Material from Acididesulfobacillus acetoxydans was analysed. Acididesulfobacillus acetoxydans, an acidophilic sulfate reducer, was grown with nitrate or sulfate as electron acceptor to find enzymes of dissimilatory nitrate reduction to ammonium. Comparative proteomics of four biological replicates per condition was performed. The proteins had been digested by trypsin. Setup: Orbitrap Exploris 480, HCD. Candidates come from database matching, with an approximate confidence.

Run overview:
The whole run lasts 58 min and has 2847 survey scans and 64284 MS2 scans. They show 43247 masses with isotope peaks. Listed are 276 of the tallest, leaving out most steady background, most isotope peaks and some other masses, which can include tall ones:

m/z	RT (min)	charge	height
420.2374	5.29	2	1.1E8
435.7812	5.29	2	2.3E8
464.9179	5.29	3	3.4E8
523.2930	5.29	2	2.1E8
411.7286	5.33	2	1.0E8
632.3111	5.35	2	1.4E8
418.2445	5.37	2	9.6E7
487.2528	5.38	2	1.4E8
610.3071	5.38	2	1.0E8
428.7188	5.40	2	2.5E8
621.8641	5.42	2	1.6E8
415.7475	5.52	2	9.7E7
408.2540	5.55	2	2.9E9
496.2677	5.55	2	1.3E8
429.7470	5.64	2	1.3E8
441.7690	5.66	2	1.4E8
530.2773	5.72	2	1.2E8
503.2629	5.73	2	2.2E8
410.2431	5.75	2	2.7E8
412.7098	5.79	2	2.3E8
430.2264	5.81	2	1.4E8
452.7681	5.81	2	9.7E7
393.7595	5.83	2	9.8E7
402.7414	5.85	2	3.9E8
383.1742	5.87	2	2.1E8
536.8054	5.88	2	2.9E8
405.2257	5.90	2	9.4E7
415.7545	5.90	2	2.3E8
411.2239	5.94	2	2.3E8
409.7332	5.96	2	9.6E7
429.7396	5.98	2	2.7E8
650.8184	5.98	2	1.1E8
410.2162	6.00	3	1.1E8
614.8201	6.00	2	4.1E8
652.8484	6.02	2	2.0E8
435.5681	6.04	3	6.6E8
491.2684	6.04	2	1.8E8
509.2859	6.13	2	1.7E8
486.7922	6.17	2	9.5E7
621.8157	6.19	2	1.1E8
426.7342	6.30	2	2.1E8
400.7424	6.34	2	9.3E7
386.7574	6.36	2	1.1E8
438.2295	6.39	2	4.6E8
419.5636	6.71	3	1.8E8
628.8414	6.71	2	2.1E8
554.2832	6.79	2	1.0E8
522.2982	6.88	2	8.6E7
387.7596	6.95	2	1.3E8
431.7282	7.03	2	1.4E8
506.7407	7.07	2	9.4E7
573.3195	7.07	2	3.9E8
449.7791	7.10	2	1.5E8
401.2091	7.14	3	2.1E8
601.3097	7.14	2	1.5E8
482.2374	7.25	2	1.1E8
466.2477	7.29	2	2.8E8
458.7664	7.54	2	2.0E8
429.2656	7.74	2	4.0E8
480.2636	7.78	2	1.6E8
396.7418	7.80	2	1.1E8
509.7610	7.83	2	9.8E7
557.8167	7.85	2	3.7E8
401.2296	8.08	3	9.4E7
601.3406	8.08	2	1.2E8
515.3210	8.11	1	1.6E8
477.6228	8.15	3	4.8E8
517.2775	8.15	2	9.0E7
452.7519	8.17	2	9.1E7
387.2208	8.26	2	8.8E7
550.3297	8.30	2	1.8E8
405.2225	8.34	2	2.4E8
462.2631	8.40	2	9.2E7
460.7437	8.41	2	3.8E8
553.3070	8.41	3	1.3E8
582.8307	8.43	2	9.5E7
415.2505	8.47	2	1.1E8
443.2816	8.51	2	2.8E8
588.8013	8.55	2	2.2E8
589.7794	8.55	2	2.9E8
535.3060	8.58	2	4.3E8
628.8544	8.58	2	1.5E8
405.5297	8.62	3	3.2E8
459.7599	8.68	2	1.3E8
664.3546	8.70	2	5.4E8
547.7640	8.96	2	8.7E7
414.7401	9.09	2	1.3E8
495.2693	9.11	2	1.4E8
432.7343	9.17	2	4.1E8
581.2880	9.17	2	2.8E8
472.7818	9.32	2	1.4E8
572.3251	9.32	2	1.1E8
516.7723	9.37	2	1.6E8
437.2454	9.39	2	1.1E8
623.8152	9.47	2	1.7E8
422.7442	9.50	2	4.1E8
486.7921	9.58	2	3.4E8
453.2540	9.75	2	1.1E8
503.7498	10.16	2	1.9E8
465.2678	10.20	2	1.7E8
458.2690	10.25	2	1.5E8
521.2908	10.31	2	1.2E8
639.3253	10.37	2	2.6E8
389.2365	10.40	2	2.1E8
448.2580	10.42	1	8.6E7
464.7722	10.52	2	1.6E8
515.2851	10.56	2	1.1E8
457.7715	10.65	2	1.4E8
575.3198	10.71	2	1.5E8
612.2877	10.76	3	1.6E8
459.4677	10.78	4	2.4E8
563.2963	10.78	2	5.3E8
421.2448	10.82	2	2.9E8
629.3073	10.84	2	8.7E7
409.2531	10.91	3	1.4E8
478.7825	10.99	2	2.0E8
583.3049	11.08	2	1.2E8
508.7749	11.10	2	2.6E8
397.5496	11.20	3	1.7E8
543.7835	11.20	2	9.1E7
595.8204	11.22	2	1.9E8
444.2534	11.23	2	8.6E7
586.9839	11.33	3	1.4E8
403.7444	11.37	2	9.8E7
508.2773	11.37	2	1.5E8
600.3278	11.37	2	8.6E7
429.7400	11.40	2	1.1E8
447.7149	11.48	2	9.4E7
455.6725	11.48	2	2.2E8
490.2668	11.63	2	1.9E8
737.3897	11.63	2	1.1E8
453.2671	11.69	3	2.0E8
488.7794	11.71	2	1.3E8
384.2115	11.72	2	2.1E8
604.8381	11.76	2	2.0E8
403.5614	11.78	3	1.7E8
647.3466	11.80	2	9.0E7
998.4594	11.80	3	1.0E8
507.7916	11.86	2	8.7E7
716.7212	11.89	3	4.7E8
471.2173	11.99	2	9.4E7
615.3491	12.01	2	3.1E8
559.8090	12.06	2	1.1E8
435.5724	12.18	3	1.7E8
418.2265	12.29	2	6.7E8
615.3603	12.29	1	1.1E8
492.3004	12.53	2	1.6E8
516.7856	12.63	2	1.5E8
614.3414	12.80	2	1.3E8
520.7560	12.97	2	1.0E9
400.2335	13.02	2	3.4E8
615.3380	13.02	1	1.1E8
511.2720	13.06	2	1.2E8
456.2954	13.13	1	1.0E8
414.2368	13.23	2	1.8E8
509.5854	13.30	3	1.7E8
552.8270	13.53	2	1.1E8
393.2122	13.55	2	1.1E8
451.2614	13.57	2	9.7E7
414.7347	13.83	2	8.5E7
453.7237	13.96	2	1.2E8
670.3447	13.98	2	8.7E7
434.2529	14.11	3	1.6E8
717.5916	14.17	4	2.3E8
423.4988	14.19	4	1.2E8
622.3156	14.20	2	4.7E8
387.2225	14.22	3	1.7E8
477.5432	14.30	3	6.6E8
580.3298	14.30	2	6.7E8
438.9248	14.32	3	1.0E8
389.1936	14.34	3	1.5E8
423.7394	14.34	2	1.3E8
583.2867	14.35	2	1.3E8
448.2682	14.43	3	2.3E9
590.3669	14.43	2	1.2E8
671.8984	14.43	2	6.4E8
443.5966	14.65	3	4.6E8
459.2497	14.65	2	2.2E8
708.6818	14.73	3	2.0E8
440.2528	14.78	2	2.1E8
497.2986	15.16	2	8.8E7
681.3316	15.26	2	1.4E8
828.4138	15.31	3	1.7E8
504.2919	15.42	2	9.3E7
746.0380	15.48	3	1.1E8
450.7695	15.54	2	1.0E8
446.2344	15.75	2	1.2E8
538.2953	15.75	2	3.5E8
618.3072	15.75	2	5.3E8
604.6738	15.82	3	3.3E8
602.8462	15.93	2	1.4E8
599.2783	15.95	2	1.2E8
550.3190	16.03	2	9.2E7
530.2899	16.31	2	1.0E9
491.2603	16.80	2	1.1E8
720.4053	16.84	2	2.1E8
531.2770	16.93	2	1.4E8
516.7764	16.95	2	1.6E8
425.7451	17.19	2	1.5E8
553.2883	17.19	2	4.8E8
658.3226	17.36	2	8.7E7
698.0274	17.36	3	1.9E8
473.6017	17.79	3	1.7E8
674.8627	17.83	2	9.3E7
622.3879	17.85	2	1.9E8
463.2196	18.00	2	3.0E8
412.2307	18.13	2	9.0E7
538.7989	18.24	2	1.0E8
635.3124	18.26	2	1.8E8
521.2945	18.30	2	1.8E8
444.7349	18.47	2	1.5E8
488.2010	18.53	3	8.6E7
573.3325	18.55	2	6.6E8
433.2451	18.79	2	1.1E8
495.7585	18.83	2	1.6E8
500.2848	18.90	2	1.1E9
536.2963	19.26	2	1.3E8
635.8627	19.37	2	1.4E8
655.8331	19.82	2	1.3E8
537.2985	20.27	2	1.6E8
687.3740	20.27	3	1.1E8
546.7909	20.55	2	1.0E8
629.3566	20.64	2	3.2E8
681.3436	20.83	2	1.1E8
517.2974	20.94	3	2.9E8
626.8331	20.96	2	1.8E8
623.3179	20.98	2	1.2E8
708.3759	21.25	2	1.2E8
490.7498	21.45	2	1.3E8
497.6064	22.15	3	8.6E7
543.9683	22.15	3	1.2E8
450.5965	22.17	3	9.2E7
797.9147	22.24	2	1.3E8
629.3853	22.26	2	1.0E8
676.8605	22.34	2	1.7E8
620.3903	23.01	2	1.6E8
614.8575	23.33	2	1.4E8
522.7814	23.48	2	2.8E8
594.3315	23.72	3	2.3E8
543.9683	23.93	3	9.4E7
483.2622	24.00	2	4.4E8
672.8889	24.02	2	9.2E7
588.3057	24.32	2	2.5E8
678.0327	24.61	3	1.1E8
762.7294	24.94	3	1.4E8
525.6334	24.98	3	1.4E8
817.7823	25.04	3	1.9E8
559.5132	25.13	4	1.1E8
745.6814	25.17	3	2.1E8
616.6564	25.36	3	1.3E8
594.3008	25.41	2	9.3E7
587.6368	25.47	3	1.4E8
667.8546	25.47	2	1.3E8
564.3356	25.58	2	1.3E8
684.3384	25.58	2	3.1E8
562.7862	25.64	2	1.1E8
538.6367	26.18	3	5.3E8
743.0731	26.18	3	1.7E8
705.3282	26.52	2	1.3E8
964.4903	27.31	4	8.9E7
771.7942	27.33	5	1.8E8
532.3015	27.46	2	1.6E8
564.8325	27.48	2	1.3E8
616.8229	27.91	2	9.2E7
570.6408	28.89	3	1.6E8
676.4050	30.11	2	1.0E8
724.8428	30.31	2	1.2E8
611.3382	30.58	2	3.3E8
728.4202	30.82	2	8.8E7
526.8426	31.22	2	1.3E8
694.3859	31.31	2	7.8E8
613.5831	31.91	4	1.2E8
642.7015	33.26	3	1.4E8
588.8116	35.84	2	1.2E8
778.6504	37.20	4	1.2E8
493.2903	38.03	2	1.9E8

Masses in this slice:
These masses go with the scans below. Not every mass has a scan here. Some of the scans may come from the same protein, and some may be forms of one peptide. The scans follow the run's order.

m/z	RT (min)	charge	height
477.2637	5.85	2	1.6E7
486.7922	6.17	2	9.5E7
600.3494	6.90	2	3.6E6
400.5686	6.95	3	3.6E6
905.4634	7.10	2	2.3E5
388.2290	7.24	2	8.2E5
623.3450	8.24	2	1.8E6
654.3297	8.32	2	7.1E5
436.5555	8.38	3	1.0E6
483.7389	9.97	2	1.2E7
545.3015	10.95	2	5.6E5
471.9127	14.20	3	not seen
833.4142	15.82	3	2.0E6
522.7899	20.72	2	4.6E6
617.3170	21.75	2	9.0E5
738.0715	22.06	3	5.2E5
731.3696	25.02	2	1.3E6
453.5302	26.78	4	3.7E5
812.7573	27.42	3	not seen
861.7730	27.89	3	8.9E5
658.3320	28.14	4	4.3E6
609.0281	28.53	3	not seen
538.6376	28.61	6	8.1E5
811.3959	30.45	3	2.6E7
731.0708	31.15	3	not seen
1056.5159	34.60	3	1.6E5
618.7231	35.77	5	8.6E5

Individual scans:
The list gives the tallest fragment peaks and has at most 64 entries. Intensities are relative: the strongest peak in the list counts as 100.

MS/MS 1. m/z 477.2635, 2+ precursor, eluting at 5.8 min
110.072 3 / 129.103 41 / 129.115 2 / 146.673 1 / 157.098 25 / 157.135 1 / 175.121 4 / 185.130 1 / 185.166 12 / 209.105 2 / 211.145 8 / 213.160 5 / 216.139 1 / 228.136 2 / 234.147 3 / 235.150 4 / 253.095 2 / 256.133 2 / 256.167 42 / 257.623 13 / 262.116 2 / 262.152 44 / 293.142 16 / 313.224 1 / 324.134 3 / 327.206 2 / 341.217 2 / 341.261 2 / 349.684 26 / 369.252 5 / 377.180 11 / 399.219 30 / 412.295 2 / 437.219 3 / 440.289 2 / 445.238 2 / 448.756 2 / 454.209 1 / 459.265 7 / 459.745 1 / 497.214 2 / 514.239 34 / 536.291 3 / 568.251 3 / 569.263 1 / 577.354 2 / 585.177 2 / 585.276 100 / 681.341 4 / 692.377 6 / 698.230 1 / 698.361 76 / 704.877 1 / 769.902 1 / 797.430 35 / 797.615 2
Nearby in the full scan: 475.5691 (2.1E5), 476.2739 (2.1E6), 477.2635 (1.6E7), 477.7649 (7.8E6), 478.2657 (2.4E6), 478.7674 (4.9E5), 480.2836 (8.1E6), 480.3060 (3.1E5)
Suggested sequence: GVVIAHDSR [very strong, 99%]
Matched peaks:
ion	m/z
imm(H)	110.072
a2	129.103
imm(R)	129.115
b2	157.098
int IA-CO	157.135
y1	175.121
int IA	185.130
int VI-CO	185.166
int AH	209.105
int VI	213.160
int HD	253.095
b3	256.167
y4^2	257.623
y2	262.152
y5^2	293.142
int AHD	324.134
y6^2	349.684
b4	369.252
y3	377.180
y7^2	399.219
a5	412.295
int IAHD	437.219
b5	440.289
y8^2	448.756
y4-NH3	497.214
y4	514.239
y5-NH3	568.251
b6	577.354
y5	585.276
y6-NH3	681.341
b7	692.377
y6	698.361
y7	797.430

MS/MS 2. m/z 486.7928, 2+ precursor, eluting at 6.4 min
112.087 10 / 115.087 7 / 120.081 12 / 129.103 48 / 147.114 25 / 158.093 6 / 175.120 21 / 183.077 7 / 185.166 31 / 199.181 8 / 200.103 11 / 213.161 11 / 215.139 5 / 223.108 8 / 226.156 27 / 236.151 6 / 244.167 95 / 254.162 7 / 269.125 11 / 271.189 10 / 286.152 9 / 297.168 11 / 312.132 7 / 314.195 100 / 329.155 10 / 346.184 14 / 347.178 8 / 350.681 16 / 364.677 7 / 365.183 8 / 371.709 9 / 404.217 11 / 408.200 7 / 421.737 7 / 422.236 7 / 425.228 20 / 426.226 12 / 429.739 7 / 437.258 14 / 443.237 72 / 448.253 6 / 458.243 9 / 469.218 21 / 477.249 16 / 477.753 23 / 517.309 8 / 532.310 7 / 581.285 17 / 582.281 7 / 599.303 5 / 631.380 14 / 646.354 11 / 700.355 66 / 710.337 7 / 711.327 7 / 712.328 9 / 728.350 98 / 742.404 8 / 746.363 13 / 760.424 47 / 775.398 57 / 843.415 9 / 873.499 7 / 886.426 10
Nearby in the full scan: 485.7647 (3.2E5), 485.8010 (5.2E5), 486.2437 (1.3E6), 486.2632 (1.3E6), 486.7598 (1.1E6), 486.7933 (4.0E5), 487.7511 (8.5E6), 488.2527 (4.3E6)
Suggested sequence: VIEVKAGEK [very strong, 99%]
Matched peaks:
ion	m/z
y1-H2O	129.103
y1	147.114
a2	185.166
b2	213.161
y7-H2O^2	371.709
y4	404.217
y8^2	437.258
y5	532.310
y6	631.380
y7	760.424
y8	873.499

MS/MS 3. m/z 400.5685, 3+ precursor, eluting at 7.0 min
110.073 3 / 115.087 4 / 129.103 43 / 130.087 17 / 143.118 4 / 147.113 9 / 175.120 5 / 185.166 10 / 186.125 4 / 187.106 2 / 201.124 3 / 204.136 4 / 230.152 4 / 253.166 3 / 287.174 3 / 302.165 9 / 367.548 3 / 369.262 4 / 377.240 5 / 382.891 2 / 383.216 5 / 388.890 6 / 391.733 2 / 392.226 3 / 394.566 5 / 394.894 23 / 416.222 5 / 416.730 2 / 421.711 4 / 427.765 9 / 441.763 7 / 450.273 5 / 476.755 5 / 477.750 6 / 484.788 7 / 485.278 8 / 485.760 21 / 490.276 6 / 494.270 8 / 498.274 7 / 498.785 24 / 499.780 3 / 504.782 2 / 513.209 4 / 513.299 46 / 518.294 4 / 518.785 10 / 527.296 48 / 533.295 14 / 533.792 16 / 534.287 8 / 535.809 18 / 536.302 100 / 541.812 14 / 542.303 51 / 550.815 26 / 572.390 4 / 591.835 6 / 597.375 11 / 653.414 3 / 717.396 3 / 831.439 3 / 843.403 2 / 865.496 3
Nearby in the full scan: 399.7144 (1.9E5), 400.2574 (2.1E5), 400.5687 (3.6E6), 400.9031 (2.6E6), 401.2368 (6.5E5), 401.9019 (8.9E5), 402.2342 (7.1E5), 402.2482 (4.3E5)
Suggested sequence: VLRIDRENGK [very strong, 99%]
Matched peaks:
ion	m/z
y1-H2O	129.103
y1-NH3	130.087
y1	147.113
a2	185.166
y2-H2O	186.125
y2-NH3	187.106
y2	204.136
y5^2	302.165
y9^3	367.548
b3	369.262
b6^2	377.240
prec-H2O^3	394.566
prec-NH3^3	394.894
y7^2	416.222
b7^2	441.763
y8-NH3^2	485.760
b8-NH3^2	490.276
y8^2	494.270
b8^2	498.785
b9-H2O^2	518.294
b9-NH3^2	518.785
b9^2	527.296
y9-H2O^2	541.812
y9-NH3^2	542.303
y9^2	550.815
b5	597.375
y7	831.439
b7-NH3	865.496

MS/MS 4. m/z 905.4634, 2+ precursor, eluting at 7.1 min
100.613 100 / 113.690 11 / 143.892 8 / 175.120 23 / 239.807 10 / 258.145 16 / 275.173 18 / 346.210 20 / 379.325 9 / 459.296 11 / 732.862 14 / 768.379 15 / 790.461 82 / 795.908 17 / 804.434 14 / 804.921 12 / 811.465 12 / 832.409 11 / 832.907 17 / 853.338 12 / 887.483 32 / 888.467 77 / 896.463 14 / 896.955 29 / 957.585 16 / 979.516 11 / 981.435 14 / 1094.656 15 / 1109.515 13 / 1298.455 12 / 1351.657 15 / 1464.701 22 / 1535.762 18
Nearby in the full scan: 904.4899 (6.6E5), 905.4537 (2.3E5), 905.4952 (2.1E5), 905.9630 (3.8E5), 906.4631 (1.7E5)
Suggested sequence: SDQQEQHKQLELAQK [very strong, 99%]
Matched peaks:
ion	m/z
y2-NH3	258.145
y2	275.173
y3	346.210
y4	459.296
b12^2	732.862
b13^2	768.379
y13-NH3^2	795.908
y13^2	804.434
y7-H2O	811.465
b14^2	832.409
b14^2 iso1	832.907
b7	853.338
prec-H2O^2	896.463
prec-NH3^2	896.955
y8	957.585
b8	981.435
y9	1094.656
b9	1109.515
b12	1464.701
b13	1535.762

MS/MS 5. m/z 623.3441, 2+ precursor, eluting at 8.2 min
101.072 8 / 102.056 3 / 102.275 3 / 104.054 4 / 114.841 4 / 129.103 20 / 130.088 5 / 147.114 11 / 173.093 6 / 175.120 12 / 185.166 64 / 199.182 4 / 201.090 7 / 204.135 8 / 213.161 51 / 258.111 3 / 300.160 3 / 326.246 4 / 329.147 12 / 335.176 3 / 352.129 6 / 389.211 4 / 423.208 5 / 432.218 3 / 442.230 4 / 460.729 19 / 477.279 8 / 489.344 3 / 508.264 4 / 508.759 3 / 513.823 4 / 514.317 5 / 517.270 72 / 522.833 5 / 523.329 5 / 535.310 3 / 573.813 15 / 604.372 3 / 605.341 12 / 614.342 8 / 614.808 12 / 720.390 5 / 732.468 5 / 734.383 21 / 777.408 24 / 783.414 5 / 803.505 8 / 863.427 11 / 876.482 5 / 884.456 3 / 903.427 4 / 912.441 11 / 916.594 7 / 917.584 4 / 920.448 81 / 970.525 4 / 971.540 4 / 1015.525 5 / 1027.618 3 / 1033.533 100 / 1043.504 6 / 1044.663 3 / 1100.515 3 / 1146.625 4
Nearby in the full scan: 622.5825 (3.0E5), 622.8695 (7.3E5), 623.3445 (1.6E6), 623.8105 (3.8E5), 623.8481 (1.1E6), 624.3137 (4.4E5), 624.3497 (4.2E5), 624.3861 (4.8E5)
Suggested sequence: VILGEEQSSKR [very strong, 99%]
Matched peaks:
ion	m/z
imm(Q)	101.072
imm(E)	102.056
y1	175.120
a2	185.166
b2	213.161
int EQ	258.111
int LGE	300.160
b3	326.246
y7-H2O^2	423.208
y7^2	432.218
y8^2	460.729
y4	477.279
y9-H2O^2	508.264
y9-NH3^2	508.759
y9^2	517.270
y10^2	573.813
y5	605.341
prec-H2O^2	614.342
y6	734.383
y7	863.427
y8-NH3	903.427
y8	920.448
y9-H2O	1015.525
y9	1033.533
y10	1146.625
Likely co-fragmented peptide: AEQLAKDLTKK, charge 2, m/z 622.87; its peaks: y1 147.114, b2 201.090, b3 329.147, b4 442.230, y4 489.344, y5 604.372, y6 732.468, y7 803.505, y8 916.594, b9 970.525

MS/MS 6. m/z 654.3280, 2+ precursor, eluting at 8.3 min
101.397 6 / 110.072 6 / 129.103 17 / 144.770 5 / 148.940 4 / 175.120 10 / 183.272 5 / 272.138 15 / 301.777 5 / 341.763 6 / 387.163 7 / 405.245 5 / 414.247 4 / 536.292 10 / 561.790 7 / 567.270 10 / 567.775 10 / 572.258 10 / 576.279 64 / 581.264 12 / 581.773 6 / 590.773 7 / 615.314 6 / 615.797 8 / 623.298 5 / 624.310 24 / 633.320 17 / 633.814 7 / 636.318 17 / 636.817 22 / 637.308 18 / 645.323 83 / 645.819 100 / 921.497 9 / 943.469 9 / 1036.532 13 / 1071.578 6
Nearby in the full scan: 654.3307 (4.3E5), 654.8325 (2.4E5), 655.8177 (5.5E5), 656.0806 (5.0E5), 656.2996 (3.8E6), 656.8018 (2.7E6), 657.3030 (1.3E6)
Suggested sequence: RDDYELRQGR [strong, 90%]
Matched peaks:
ion	m/z
y1	175.120
b2	272.138
b3	387.163
b9^2	567.270
y9-NH3^2	567.775
y9^2	576.279
prec-H2O^2	645.323
prec-NH3^2	645.819
y7	921.497
y8	1036.532

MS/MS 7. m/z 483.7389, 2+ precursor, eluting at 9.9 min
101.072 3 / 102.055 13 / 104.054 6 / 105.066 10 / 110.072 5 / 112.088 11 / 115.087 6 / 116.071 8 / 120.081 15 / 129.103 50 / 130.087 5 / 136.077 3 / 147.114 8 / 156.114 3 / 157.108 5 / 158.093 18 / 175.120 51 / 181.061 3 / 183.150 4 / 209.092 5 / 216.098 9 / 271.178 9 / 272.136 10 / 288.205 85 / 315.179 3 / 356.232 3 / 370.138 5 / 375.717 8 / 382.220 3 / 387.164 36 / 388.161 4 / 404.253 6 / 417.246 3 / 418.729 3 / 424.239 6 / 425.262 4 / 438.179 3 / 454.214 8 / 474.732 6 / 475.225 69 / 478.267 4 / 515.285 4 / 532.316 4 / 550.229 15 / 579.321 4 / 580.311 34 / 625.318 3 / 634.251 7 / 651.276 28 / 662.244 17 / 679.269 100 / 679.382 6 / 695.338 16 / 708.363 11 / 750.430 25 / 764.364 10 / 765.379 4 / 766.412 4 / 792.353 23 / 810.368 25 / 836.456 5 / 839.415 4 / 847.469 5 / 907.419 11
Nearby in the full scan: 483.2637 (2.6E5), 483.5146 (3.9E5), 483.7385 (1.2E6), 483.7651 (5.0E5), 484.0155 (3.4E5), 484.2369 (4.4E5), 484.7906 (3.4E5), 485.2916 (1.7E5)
Against scan 6, this peptide measures about 341.18 Da lighter. Shared peaks include that scan's b2, b3 and y1. Moved by the same mass: that scan's y7 to 580.311 (y4 here), y8 to 695.338 (y5 here).
Suggested sequence: RDDYELR [very strong, 99%]
Matched peaks:
ion	m/z
imm(E)	102.055
imm(R-NH3)	112.088
imm(Y)	136.077
y1-H2O	157.108
y1-NH3	158.093
y1	175.120
y2-NH3	271.178
b2	272.136
y2	288.205
b3-NH3	370.138
b3	387.164
y3	417.246
prec-H2O^2	474.732
prec-NH3^2	475.225
b4	550.229
y4	580.311
a5	651.276
b5-NH3	662.244
b5	679.269
y5	695.338
a6	764.364
b6	792.353
y6	810.368
Likely co-fragmented peptide: NKIKTPSADEPAFQKEK, charge 4, m/z 483.51; its peaks: y1 147.114, b3 356.232, y3 404.253, y5 679.382, y7 847.469

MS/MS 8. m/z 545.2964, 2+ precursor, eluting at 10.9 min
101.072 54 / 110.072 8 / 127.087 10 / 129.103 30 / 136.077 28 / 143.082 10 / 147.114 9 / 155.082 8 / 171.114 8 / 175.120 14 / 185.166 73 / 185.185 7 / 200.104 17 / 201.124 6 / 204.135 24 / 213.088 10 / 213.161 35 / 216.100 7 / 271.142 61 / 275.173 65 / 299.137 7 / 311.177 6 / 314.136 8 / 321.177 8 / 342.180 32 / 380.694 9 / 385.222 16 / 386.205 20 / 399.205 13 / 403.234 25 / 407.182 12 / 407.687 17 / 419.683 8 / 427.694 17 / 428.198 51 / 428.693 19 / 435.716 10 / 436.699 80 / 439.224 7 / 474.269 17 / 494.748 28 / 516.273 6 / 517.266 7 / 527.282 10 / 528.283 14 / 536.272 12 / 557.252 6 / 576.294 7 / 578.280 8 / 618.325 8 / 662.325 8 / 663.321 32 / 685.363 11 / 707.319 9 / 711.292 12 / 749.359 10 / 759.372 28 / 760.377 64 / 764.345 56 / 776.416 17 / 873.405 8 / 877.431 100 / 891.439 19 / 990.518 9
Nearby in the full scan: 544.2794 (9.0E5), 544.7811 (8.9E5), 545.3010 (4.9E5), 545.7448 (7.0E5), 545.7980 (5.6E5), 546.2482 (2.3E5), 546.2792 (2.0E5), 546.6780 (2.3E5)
Relative to scan 5, this peptide measures about 156.10 Da lighter. Shared peaks include scan 5's b2. Moved by the same mass: scan 5's y4 to 321.177 (y3 here), y6 to 578.280 (y5 here), y7 to 707.319 (y6 here), y8 to 764.345 (y7 here), y9 to 877.431 (y8 here).
Suggested sequence: VILGEEQSSK [very strong, 99%]
Matched peaks:
ion	m/z
imm(Q)	101.072
y1-H2O	129.103
y1	147.114
a2	185.166
b2	213.161
y3	321.177
y8^2	439.224
y5	578.280
y6	707.319
y7	764.345
y8	877.431
y9	990.518

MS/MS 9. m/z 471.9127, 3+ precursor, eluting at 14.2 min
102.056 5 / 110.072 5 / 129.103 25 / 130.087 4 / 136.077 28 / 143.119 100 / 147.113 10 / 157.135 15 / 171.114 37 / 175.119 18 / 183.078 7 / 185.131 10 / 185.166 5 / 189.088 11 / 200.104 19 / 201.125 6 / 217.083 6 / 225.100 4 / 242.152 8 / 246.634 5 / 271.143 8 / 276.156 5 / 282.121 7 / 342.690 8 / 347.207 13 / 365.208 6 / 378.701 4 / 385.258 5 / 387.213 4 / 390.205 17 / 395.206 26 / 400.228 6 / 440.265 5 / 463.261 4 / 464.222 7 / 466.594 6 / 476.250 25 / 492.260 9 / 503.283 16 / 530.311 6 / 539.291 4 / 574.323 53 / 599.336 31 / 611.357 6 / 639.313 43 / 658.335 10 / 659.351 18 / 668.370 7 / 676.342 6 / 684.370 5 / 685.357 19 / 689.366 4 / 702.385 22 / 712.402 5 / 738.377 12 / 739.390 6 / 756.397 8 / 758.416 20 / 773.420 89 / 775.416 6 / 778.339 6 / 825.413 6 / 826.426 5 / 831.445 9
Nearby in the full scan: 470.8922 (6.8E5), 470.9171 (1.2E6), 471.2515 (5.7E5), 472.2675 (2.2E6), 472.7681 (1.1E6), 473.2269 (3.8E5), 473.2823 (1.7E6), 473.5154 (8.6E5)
Suggested sequence: SHGLPPSVYETAR [very strong, 99%]
Matched peaks:
ion	m/z
imm(E)	102.056
imm(H)	110.072
imm(Y)	136.077
y1	175.119
b2	225.100
b5^2	246.634
b3	282.121
y3	347.207
b4	395.206
y4	476.250
b5	492.260
y5	639.313
b7-H2O	658.335
b7	676.342
y6	738.377
b8	775.416
y7	825.413
Likely co-fragmented peptide: GIAQALNEK, charge 2, m/z 472.27; its peaks: y1 147.113, b2 171.114, b3 242.152, y2 276.156, y4 503.283, y5 574.323, y6 702.385, y7 773.420

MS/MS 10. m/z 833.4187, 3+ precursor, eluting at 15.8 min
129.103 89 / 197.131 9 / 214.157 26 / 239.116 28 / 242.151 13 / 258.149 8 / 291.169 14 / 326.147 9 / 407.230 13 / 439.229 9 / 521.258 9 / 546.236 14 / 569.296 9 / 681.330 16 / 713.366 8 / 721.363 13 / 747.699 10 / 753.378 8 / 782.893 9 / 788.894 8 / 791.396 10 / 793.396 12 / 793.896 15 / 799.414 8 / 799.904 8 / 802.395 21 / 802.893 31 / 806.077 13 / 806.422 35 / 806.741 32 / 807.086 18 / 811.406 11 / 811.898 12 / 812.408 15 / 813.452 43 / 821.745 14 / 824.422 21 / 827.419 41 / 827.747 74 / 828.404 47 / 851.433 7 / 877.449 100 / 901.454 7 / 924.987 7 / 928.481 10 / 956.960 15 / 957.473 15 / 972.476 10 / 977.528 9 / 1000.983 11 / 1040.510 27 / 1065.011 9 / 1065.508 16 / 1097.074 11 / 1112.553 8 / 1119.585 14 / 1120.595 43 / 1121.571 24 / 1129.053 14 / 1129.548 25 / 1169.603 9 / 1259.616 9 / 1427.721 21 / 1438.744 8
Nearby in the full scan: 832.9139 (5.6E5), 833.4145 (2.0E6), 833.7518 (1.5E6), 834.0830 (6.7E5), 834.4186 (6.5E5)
Suggested sequence: QLKESPW(diox)ASAAEKYPVGSM(ox)VSGK [weak, 40%] / anything else [weak, 60%]
Matched peaks:
ion	m/z
y1-H2O	129.103
a2	214.157
b2	242.151
y3	291.169
y9-CH4SO^2	407.230
y9^2	439.229
b9-H2O^2	521.258
b5-NH3	569.296
y7	681.330
b13-NH3^2	721.363
y16^2	799.414
b14-H2O^2	802.395
b14-NH3^2	802.893
b14^2	811.406
y9-CH4SO	813.452
prec-H2O^3	827.419
prec-NH3^3	827.747
y9	877.449
b7	901.454
y18^2	956.960
b8	972.476
y10	1040.510
y20^2	1065.011
y20^2 iso1	1065.508
b10-H2O	1112.553
y21^2	1129.053
y21^2 iso1	1129.548

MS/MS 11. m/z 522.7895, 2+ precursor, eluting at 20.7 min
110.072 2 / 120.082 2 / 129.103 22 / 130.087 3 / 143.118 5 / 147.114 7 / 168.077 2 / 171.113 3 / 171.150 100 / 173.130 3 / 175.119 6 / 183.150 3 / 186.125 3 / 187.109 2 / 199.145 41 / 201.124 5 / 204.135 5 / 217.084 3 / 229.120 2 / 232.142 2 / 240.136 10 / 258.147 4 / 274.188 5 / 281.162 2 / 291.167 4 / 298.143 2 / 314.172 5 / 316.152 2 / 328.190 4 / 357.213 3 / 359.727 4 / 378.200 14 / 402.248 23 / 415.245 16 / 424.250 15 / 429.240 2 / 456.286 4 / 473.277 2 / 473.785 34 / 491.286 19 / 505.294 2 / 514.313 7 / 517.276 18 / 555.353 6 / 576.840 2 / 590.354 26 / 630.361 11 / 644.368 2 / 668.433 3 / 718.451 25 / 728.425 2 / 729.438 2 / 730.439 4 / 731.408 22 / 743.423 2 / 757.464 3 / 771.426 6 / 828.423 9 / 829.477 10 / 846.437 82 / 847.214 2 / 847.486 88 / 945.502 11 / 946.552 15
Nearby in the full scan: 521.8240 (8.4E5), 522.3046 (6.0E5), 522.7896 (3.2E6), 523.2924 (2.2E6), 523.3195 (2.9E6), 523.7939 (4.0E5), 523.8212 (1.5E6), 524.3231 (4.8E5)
Suggested sequence: VVDTLDGLGR [very strong, 99%]
Matched peaks:
ion	m/z
int GL-CO	143.118
int GL	171.113
a2	171.150
y1	175.119
b2	199.145
int LD-CO	201.124
int DT	217.084
int LD	229.120
y2	232.142
int VDT-H2O	298.143
b3	314.172
int VDT	316.152
y4	402.248
y5	517.276
y6	630.361
y7	731.408
y8-H2O	828.423
y8	846.437
y9	945.502

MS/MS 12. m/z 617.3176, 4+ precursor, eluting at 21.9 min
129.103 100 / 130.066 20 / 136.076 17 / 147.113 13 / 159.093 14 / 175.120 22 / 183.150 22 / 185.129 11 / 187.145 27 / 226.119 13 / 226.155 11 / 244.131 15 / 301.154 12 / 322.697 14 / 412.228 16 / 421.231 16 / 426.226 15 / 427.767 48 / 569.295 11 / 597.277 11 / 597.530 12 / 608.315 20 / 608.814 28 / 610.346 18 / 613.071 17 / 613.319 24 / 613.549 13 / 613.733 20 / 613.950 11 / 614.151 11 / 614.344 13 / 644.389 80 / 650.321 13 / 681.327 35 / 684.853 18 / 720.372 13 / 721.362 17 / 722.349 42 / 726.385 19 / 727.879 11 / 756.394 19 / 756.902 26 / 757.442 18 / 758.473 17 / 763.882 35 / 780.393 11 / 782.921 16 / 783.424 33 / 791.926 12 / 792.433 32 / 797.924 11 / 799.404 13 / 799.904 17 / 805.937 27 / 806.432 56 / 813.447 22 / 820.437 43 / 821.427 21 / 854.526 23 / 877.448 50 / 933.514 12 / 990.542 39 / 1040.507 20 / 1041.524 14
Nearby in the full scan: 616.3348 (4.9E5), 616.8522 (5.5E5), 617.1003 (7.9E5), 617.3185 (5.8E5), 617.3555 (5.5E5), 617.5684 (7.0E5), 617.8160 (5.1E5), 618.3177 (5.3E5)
Suggested sequence: QLKESPWASAAEKYPVGSM(ox)VSGK [strong, 90%]
Matched peaks:
ion	m/z
y1-H2O	129.103
imm(Y)	136.076
y1	147.113
imm(W)	159.093
b7-H2O^2	426.226
b5-NH3	569.295
y7	681.327
y13^2	684.853
y14^2	720.372
y15^2	763.882
y8	780.393
y16^2	799.404
y16^2 iso1	799.904
y9-CH4SO	813.447
y9	877.448
y10	1040.507
Likely co-fragmented peptide: DKGIGQVVFDR, charge 2, m/z 617.33; its peaks: y1 175.120, b2 244.131, b3 301.154, y7 820.437, y8 933.514, y9 990.542

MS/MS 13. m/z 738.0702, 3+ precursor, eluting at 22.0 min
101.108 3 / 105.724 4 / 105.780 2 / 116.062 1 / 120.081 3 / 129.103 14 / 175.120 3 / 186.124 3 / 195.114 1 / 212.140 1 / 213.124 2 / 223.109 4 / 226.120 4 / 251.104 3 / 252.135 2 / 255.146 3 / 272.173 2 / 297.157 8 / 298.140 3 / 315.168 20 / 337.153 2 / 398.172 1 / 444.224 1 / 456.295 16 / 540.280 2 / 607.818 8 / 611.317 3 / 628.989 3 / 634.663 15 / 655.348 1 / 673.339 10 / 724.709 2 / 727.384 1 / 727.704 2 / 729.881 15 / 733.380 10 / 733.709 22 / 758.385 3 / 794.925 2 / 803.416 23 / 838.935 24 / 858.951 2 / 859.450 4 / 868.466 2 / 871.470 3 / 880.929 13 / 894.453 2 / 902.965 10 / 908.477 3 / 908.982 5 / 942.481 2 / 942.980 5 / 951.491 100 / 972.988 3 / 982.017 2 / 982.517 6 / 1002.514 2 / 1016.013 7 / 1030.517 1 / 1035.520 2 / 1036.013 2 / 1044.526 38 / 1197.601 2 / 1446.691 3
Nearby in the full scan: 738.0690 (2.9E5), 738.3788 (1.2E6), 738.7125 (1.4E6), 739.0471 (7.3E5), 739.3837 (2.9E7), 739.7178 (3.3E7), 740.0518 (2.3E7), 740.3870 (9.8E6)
Suggested sequence: unassigned

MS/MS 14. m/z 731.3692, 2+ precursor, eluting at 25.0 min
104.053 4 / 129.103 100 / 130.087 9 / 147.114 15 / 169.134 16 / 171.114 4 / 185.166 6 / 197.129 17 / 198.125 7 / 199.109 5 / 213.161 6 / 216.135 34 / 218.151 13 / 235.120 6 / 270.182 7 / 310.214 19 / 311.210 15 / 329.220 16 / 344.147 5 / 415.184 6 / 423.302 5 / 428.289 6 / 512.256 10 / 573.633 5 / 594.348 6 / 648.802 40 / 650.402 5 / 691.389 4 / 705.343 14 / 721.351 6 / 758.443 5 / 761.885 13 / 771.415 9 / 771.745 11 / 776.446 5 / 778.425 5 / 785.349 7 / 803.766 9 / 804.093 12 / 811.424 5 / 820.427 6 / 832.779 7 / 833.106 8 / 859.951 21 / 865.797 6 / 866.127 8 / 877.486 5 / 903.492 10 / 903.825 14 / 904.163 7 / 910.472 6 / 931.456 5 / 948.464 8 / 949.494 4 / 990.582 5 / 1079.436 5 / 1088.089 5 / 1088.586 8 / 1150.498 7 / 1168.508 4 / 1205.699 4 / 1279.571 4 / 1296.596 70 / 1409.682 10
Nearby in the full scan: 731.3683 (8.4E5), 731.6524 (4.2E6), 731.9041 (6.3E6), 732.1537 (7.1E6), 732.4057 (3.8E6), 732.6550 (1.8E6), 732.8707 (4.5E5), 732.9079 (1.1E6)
Suggested sequence: VEDAVQVGDMISAK [strong, 90%]
Matched peaks:
ion	m/z
imm(M)	104.053
y1-H2O	129.103
y1-NH3	130.087
y1	147.114
y2	218.151
b3	344.147
b4	415.184
y8	820.427
y9-NH3	931.456

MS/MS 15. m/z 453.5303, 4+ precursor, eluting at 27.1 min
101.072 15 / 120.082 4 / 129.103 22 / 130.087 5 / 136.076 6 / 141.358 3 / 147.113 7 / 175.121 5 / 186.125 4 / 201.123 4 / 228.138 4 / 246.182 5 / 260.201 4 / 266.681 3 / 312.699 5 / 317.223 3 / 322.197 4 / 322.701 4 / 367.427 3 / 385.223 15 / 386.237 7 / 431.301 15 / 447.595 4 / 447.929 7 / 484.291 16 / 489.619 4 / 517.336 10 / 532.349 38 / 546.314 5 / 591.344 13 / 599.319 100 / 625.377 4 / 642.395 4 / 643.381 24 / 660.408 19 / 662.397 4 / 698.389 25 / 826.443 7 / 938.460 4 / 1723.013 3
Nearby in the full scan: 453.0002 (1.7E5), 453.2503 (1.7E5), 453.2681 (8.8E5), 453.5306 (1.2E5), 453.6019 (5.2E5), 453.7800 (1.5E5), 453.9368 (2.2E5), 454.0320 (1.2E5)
Suggested sequence: VLRIDRENGKISLGLK [strong, 90%]
Matched peaks:
ion	m/z
y1-H2O	129.103
y1-NH3	130.087
y1	147.113
y2	260.201
y3	317.223
y5	517.336
b10^2	591.344
Likely co-fragmented peptide: RIDVDVQTGKVK, charge 3, m/z 453.27; its peaks: y2 246.182, b3 385.223, y4 431.301, b4 484.291, y5 532.349, b5 599.319, y6 660.408, b6 698.389, b7 826.443

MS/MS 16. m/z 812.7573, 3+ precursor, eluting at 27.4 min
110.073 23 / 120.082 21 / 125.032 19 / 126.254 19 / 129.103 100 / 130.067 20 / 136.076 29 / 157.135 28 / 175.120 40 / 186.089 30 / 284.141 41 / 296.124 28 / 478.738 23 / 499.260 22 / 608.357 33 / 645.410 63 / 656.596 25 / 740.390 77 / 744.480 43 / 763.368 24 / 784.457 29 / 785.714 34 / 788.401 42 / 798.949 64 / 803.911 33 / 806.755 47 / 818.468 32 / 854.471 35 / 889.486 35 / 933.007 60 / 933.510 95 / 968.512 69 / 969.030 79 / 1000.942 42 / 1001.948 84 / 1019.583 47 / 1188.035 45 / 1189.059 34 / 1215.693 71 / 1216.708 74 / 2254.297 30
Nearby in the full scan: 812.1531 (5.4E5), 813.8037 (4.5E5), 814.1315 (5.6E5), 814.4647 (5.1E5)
Suggested sequence: ESPWASAAEKYPVGSMVSGKVVR at M+1 [strong, 90%]
Matched peaks:
ion	m/z
imm(Y)	136.076
y1	175.120
b3-H2O	296.124
y12^2	608.357
y6	645.410
y7	744.480
prec-NH3^3	806.755
y15^2	818.468
y17^2	889.486
y18^2	933.007
y18^2 iso1	933.510
y19^2	968.512
y10	1019.583
y12	1215.693

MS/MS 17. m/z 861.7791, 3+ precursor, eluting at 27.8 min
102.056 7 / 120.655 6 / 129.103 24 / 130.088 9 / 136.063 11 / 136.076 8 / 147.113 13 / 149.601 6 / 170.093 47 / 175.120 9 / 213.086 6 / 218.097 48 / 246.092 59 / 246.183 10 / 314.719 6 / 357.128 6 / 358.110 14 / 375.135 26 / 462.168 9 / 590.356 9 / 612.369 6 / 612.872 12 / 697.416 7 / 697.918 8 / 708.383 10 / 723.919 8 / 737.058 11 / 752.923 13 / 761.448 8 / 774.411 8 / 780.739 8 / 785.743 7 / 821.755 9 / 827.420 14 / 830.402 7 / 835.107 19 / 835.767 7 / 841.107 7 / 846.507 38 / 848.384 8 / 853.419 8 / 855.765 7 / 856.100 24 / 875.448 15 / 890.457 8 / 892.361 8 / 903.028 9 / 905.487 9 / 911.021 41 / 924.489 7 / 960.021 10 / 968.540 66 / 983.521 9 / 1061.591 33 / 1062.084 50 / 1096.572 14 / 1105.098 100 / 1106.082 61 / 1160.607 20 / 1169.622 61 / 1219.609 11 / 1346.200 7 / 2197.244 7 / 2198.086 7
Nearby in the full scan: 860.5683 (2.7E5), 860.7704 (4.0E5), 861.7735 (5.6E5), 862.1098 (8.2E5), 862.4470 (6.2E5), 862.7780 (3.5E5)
Suggested sequence: NMESWDEGLQGIHRGALVSGTVVK [very strong, 99%]
Matched peaks:
ion	m/z
imm(E)	102.056
y1-H2O	129.103
y1-NH3	130.088
y1	147.113
a2	218.097
b2	246.092
y2	246.183
b3-H2O	357.128
b3-NH3	358.110
b3	375.135
b4	462.168
y6	590.356
y12^2	612.369
y14^2	697.416
y14^2 iso1	697.918
y15^2	761.448
y17^2	846.507
prec-H2O^3	855.765
prec-NH3^3	856.100
y18^2	911.021
y19-NH3^2	960.021
y19^2	968.540
y21^2	1105.098
y22-H2O^2	1160.607
y22^2	1169.622

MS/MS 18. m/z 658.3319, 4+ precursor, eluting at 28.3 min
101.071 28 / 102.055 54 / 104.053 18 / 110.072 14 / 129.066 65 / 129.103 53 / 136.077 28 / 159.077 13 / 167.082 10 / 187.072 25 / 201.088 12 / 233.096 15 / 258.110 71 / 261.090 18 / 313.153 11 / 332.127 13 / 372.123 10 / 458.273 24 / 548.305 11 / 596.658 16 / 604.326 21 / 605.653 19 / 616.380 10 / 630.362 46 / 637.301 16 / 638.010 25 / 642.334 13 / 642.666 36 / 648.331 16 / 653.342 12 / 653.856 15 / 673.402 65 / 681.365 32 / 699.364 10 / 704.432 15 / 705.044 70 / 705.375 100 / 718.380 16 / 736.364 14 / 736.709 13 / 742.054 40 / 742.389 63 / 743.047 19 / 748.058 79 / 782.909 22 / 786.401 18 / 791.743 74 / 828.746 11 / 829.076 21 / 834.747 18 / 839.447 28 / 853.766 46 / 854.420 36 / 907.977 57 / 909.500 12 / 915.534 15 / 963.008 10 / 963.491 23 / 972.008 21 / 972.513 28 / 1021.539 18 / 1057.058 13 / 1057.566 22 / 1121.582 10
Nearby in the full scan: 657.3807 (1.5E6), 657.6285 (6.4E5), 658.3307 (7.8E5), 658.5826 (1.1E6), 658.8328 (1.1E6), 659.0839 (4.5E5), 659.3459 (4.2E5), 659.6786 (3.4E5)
Suggested sequence: AGEMEAVQHLEEVYENKGEIRAK [very strong, 99%]
Matched peaks:
ion	m/z
a2	101.071
imm(E)	102.055
imm(M)	104.053
imm(H)	110.072
b2	129.066
y1-H2O	129.103
imm(Y)	136.077
int GE-CO	159.077
int GE	187.072
int EA	201.088
int EM-CO	233.096
b3	258.110
int EM	261.090
int MEA	332.127
y8^2	458.273
y10^2	604.326
y15^3	605.653
y5	616.380
y11^2	653.856
y6	673.402
y17^3	681.365
y18^3	705.044
y18^3 iso1	705.375
y12^2	718.380
y19^3	748.058
y13^2	782.909
y20^3	791.743
b22^3	828.746
b22^3 iso1	829.076
y21^3	834.747
y14^2	839.447
y22^3	853.766
y15^2	907.977
y8	915.534
y16-H2O^2	963.008
y16-NH3^2	963.491
y16^2	972.008
y16^2 iso1	972.513
y17^2	1021.539
y18^2	1057.058
y18^2 iso1	1057.566
y19^2	1121.582

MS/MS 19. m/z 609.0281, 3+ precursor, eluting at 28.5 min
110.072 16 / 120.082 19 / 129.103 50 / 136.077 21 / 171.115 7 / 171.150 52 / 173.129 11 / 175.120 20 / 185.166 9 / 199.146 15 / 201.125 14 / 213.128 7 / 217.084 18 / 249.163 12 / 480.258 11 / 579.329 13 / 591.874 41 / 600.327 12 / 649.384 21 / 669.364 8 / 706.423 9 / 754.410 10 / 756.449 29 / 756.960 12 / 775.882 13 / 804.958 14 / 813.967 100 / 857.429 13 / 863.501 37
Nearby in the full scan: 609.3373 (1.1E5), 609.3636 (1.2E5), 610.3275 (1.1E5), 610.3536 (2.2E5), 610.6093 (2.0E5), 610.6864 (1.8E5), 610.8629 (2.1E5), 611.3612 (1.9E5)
Suggested sequence: VVDTLDGLGRTPTLIVR [strong, 90%]
Matched peaks:
ion	m/z
int GL	171.115
a2	171.150
y1	175.120
b2	199.146
int DT	217.084
y11^2	591.874
y12^2	649.384
y14^2	756.449
y15-H2O^2	804.958
y15^2	813.967
y16^2	863.501

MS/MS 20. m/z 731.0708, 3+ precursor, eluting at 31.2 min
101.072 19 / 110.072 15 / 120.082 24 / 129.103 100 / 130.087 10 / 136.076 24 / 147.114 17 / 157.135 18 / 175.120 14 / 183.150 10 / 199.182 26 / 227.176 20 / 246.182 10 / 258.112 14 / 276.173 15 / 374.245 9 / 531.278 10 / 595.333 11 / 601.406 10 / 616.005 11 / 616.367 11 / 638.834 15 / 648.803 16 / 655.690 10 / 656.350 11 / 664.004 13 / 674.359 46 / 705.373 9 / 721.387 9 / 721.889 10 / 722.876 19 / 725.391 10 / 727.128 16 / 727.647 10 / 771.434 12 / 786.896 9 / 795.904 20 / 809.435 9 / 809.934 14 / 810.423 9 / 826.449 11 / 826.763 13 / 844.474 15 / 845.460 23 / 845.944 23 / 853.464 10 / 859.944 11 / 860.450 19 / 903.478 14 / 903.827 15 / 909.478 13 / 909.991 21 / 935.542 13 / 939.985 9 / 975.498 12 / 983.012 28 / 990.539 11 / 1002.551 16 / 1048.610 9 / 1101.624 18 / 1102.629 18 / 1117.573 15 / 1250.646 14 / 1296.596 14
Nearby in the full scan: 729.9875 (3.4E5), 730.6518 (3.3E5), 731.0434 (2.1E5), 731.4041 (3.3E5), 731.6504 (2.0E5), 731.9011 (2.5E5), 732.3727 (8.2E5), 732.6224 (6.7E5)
Suggested sequence: LLFKVSEEKDSALDEIQVK [very strong, 99%]
Matched peaks:
ion	m/z
imm(Q)	101.072
imm(F)	120.082
y1-H2O	129.103
y1-NH3	130.087
y1	147.114
a2	199.182
b2	227.176
y2	246.182
b3	374.245
b10^2	595.333
b5	601.406
y5	616.367
b11^2	638.834
b12^2	674.359
b13-H2O^2	721.889
prec-NH3^3	725.391
y14-H2O^2	786.896
y14^2	795.904
y7	844.474
b16^2	909.478
y17^2	983.012
y9	1002.551
y10	1117.573

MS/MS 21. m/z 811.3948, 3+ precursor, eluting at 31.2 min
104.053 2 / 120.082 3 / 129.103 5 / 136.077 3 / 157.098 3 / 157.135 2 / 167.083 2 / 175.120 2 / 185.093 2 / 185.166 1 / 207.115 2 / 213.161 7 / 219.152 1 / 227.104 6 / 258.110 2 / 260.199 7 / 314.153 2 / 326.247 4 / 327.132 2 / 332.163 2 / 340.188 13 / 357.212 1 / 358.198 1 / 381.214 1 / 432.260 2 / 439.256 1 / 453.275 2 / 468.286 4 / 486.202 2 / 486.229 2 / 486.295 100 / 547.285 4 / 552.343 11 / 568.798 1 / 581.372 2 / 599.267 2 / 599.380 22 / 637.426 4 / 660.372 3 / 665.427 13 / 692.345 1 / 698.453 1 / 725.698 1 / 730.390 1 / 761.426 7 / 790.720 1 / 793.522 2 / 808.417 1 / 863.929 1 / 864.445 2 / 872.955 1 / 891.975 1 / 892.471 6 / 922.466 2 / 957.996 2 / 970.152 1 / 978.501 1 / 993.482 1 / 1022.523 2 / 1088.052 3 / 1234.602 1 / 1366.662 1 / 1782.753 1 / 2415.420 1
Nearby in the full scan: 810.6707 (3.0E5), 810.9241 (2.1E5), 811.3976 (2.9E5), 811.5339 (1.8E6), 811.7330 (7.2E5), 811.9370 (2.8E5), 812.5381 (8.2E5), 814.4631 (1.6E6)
Suggested sequence: AGEMEAVQHLEEVYEN(deam)KGEIR [very weak, 35%] / AGEMEAVQ(deam)HLEEVYENKGEIR [very weak, 30%] / AGEMEAVQHLEEVYENKGEIR at M+1 [very weak, 5%] / anything else [very weak, 30%]
Matched peaks, taking the likeliest candidate:
ion	m/z
imm(M)	104.053
imm(Y)	136.077
y1	175.120
b3	258.110
y14-H2O^2	863.929
y15^2	922.466
y16^2	957.996
y17^2	1022.523
y18^2	1088.052
y11	1366.662

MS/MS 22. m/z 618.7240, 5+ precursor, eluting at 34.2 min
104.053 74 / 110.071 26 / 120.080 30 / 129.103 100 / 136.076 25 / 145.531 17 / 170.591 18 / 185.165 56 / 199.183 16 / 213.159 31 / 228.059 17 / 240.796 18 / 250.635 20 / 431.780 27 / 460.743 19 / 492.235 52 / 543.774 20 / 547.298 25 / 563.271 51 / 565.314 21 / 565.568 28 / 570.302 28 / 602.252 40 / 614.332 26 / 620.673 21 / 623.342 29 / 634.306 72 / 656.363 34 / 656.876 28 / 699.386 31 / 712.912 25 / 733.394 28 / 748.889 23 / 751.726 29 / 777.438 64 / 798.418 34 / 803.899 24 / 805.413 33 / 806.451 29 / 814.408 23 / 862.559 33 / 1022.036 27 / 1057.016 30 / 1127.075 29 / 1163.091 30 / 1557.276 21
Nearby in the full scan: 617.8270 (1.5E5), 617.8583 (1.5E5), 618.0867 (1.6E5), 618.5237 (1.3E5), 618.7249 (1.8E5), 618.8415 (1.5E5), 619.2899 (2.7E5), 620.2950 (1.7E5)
Suggested sequence: unidentified

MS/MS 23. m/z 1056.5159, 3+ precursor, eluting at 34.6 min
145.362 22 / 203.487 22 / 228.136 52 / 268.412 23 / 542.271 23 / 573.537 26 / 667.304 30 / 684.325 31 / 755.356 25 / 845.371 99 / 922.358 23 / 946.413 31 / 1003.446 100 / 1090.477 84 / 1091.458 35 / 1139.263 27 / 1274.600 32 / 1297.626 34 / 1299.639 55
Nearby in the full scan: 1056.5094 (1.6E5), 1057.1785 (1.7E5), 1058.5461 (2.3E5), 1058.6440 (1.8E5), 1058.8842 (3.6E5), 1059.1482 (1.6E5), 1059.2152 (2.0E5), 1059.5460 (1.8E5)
Suggested sequence: NNAEALAAQEDVAPVTIGEALSGTPAEERED [strong, 90%]
Matched peaks:
ion	m/z
b7-NH3	667.304
b7	684.325
b8	755.356
y7	845.371
y8	946.413
y9	1003.446
y10	1090.477
y12	1274.600
b13	1297.626

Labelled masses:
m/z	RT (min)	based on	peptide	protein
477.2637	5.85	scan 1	GVVIAHDSR	Phosphoglucomutase (A0A8S0X5N7)
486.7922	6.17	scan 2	VIEVKAGEK	ispH
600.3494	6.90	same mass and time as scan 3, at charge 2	VLRIDRENGK	ispH
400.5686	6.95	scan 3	VLRIDRENGK	ispH
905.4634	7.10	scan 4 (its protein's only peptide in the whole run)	SDQQEQHKQLELAQK	Stage III sporulation protein AB (Spore_III_AB) (A0A8S0W8W2) (rests on one peptide)
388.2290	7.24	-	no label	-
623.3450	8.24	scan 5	VILGEEQSSKR	ispH
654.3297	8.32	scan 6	RDDYELRQGR	Phosphoglucomutase (A0A8S0X5N7)
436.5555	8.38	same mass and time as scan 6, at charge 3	RDDYELRQGR	Phosphoglucomutase (A0A8S0X5N7)
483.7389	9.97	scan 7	RDDYELR	Phosphoglucomutase (A0A8S0X5N7)
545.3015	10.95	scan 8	VILGEEQSSK	ispH
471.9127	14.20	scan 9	SHGLPPSVYETAR	ispH
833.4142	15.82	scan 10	QLKESPW(diox)ASAAEKYPVGSM(ox)VSGK (only a guess)	ispH, if the peptide is right
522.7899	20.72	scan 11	VVDTLDGLGR	ispH
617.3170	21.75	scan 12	QLKESPWASAAEKYPVGSM(ox)VSGK	ispH
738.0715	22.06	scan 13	no label	-
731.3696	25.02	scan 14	VEDAVQVGDMISAK	ispH
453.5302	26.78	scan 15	VLRIDRENGKISLGLK	ispH
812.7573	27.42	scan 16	ESPWASAAEKYPVGSMVSGKVVR at M+1	ispH
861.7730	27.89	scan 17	NMESWDEGLQGIHRGALVSGTVVK	ispH
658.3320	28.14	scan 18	AGEMEAVQHLEEVYENKGEIRAK	ispH
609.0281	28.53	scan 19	VVDTLDGLGRTPTLIVR	ispH
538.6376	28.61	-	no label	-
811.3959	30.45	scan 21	AGEMEAVQHLEEVYEN(deam)KGEIR (only a guess)	ispH, if the peptide is right
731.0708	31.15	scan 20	LLFKVSEEKDSALDEIQVK	FlaG protein (A0A8S0XD64)
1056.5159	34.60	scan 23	NNAEALAAQEDVAPVTIGEALSGTPAEERED	ispH
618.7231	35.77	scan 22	no label	-

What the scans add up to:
- Scans 1, 6 and 7: 3 peptides of Phosphoglucomutase (DEACI_2489, A0A8S0X5N7). These scans cover residues 85-93 and 497-506 of its 586 residues.
- Scans 2, 3, 5, 8, 9, 11, 12, 14, 15, 16, 17, 18, 19 and 23: 14 peptides of 4-hydroxy-3-methylbut-2-enyl diphosphate reductase (ispH, A0A8S0WGN4). These scans cover residues 54-83, 311-334, 396-418, 478-488, 551-592, 623-645 and 662-692 of its 692 residues. Scans 10 and 21 may belong here too.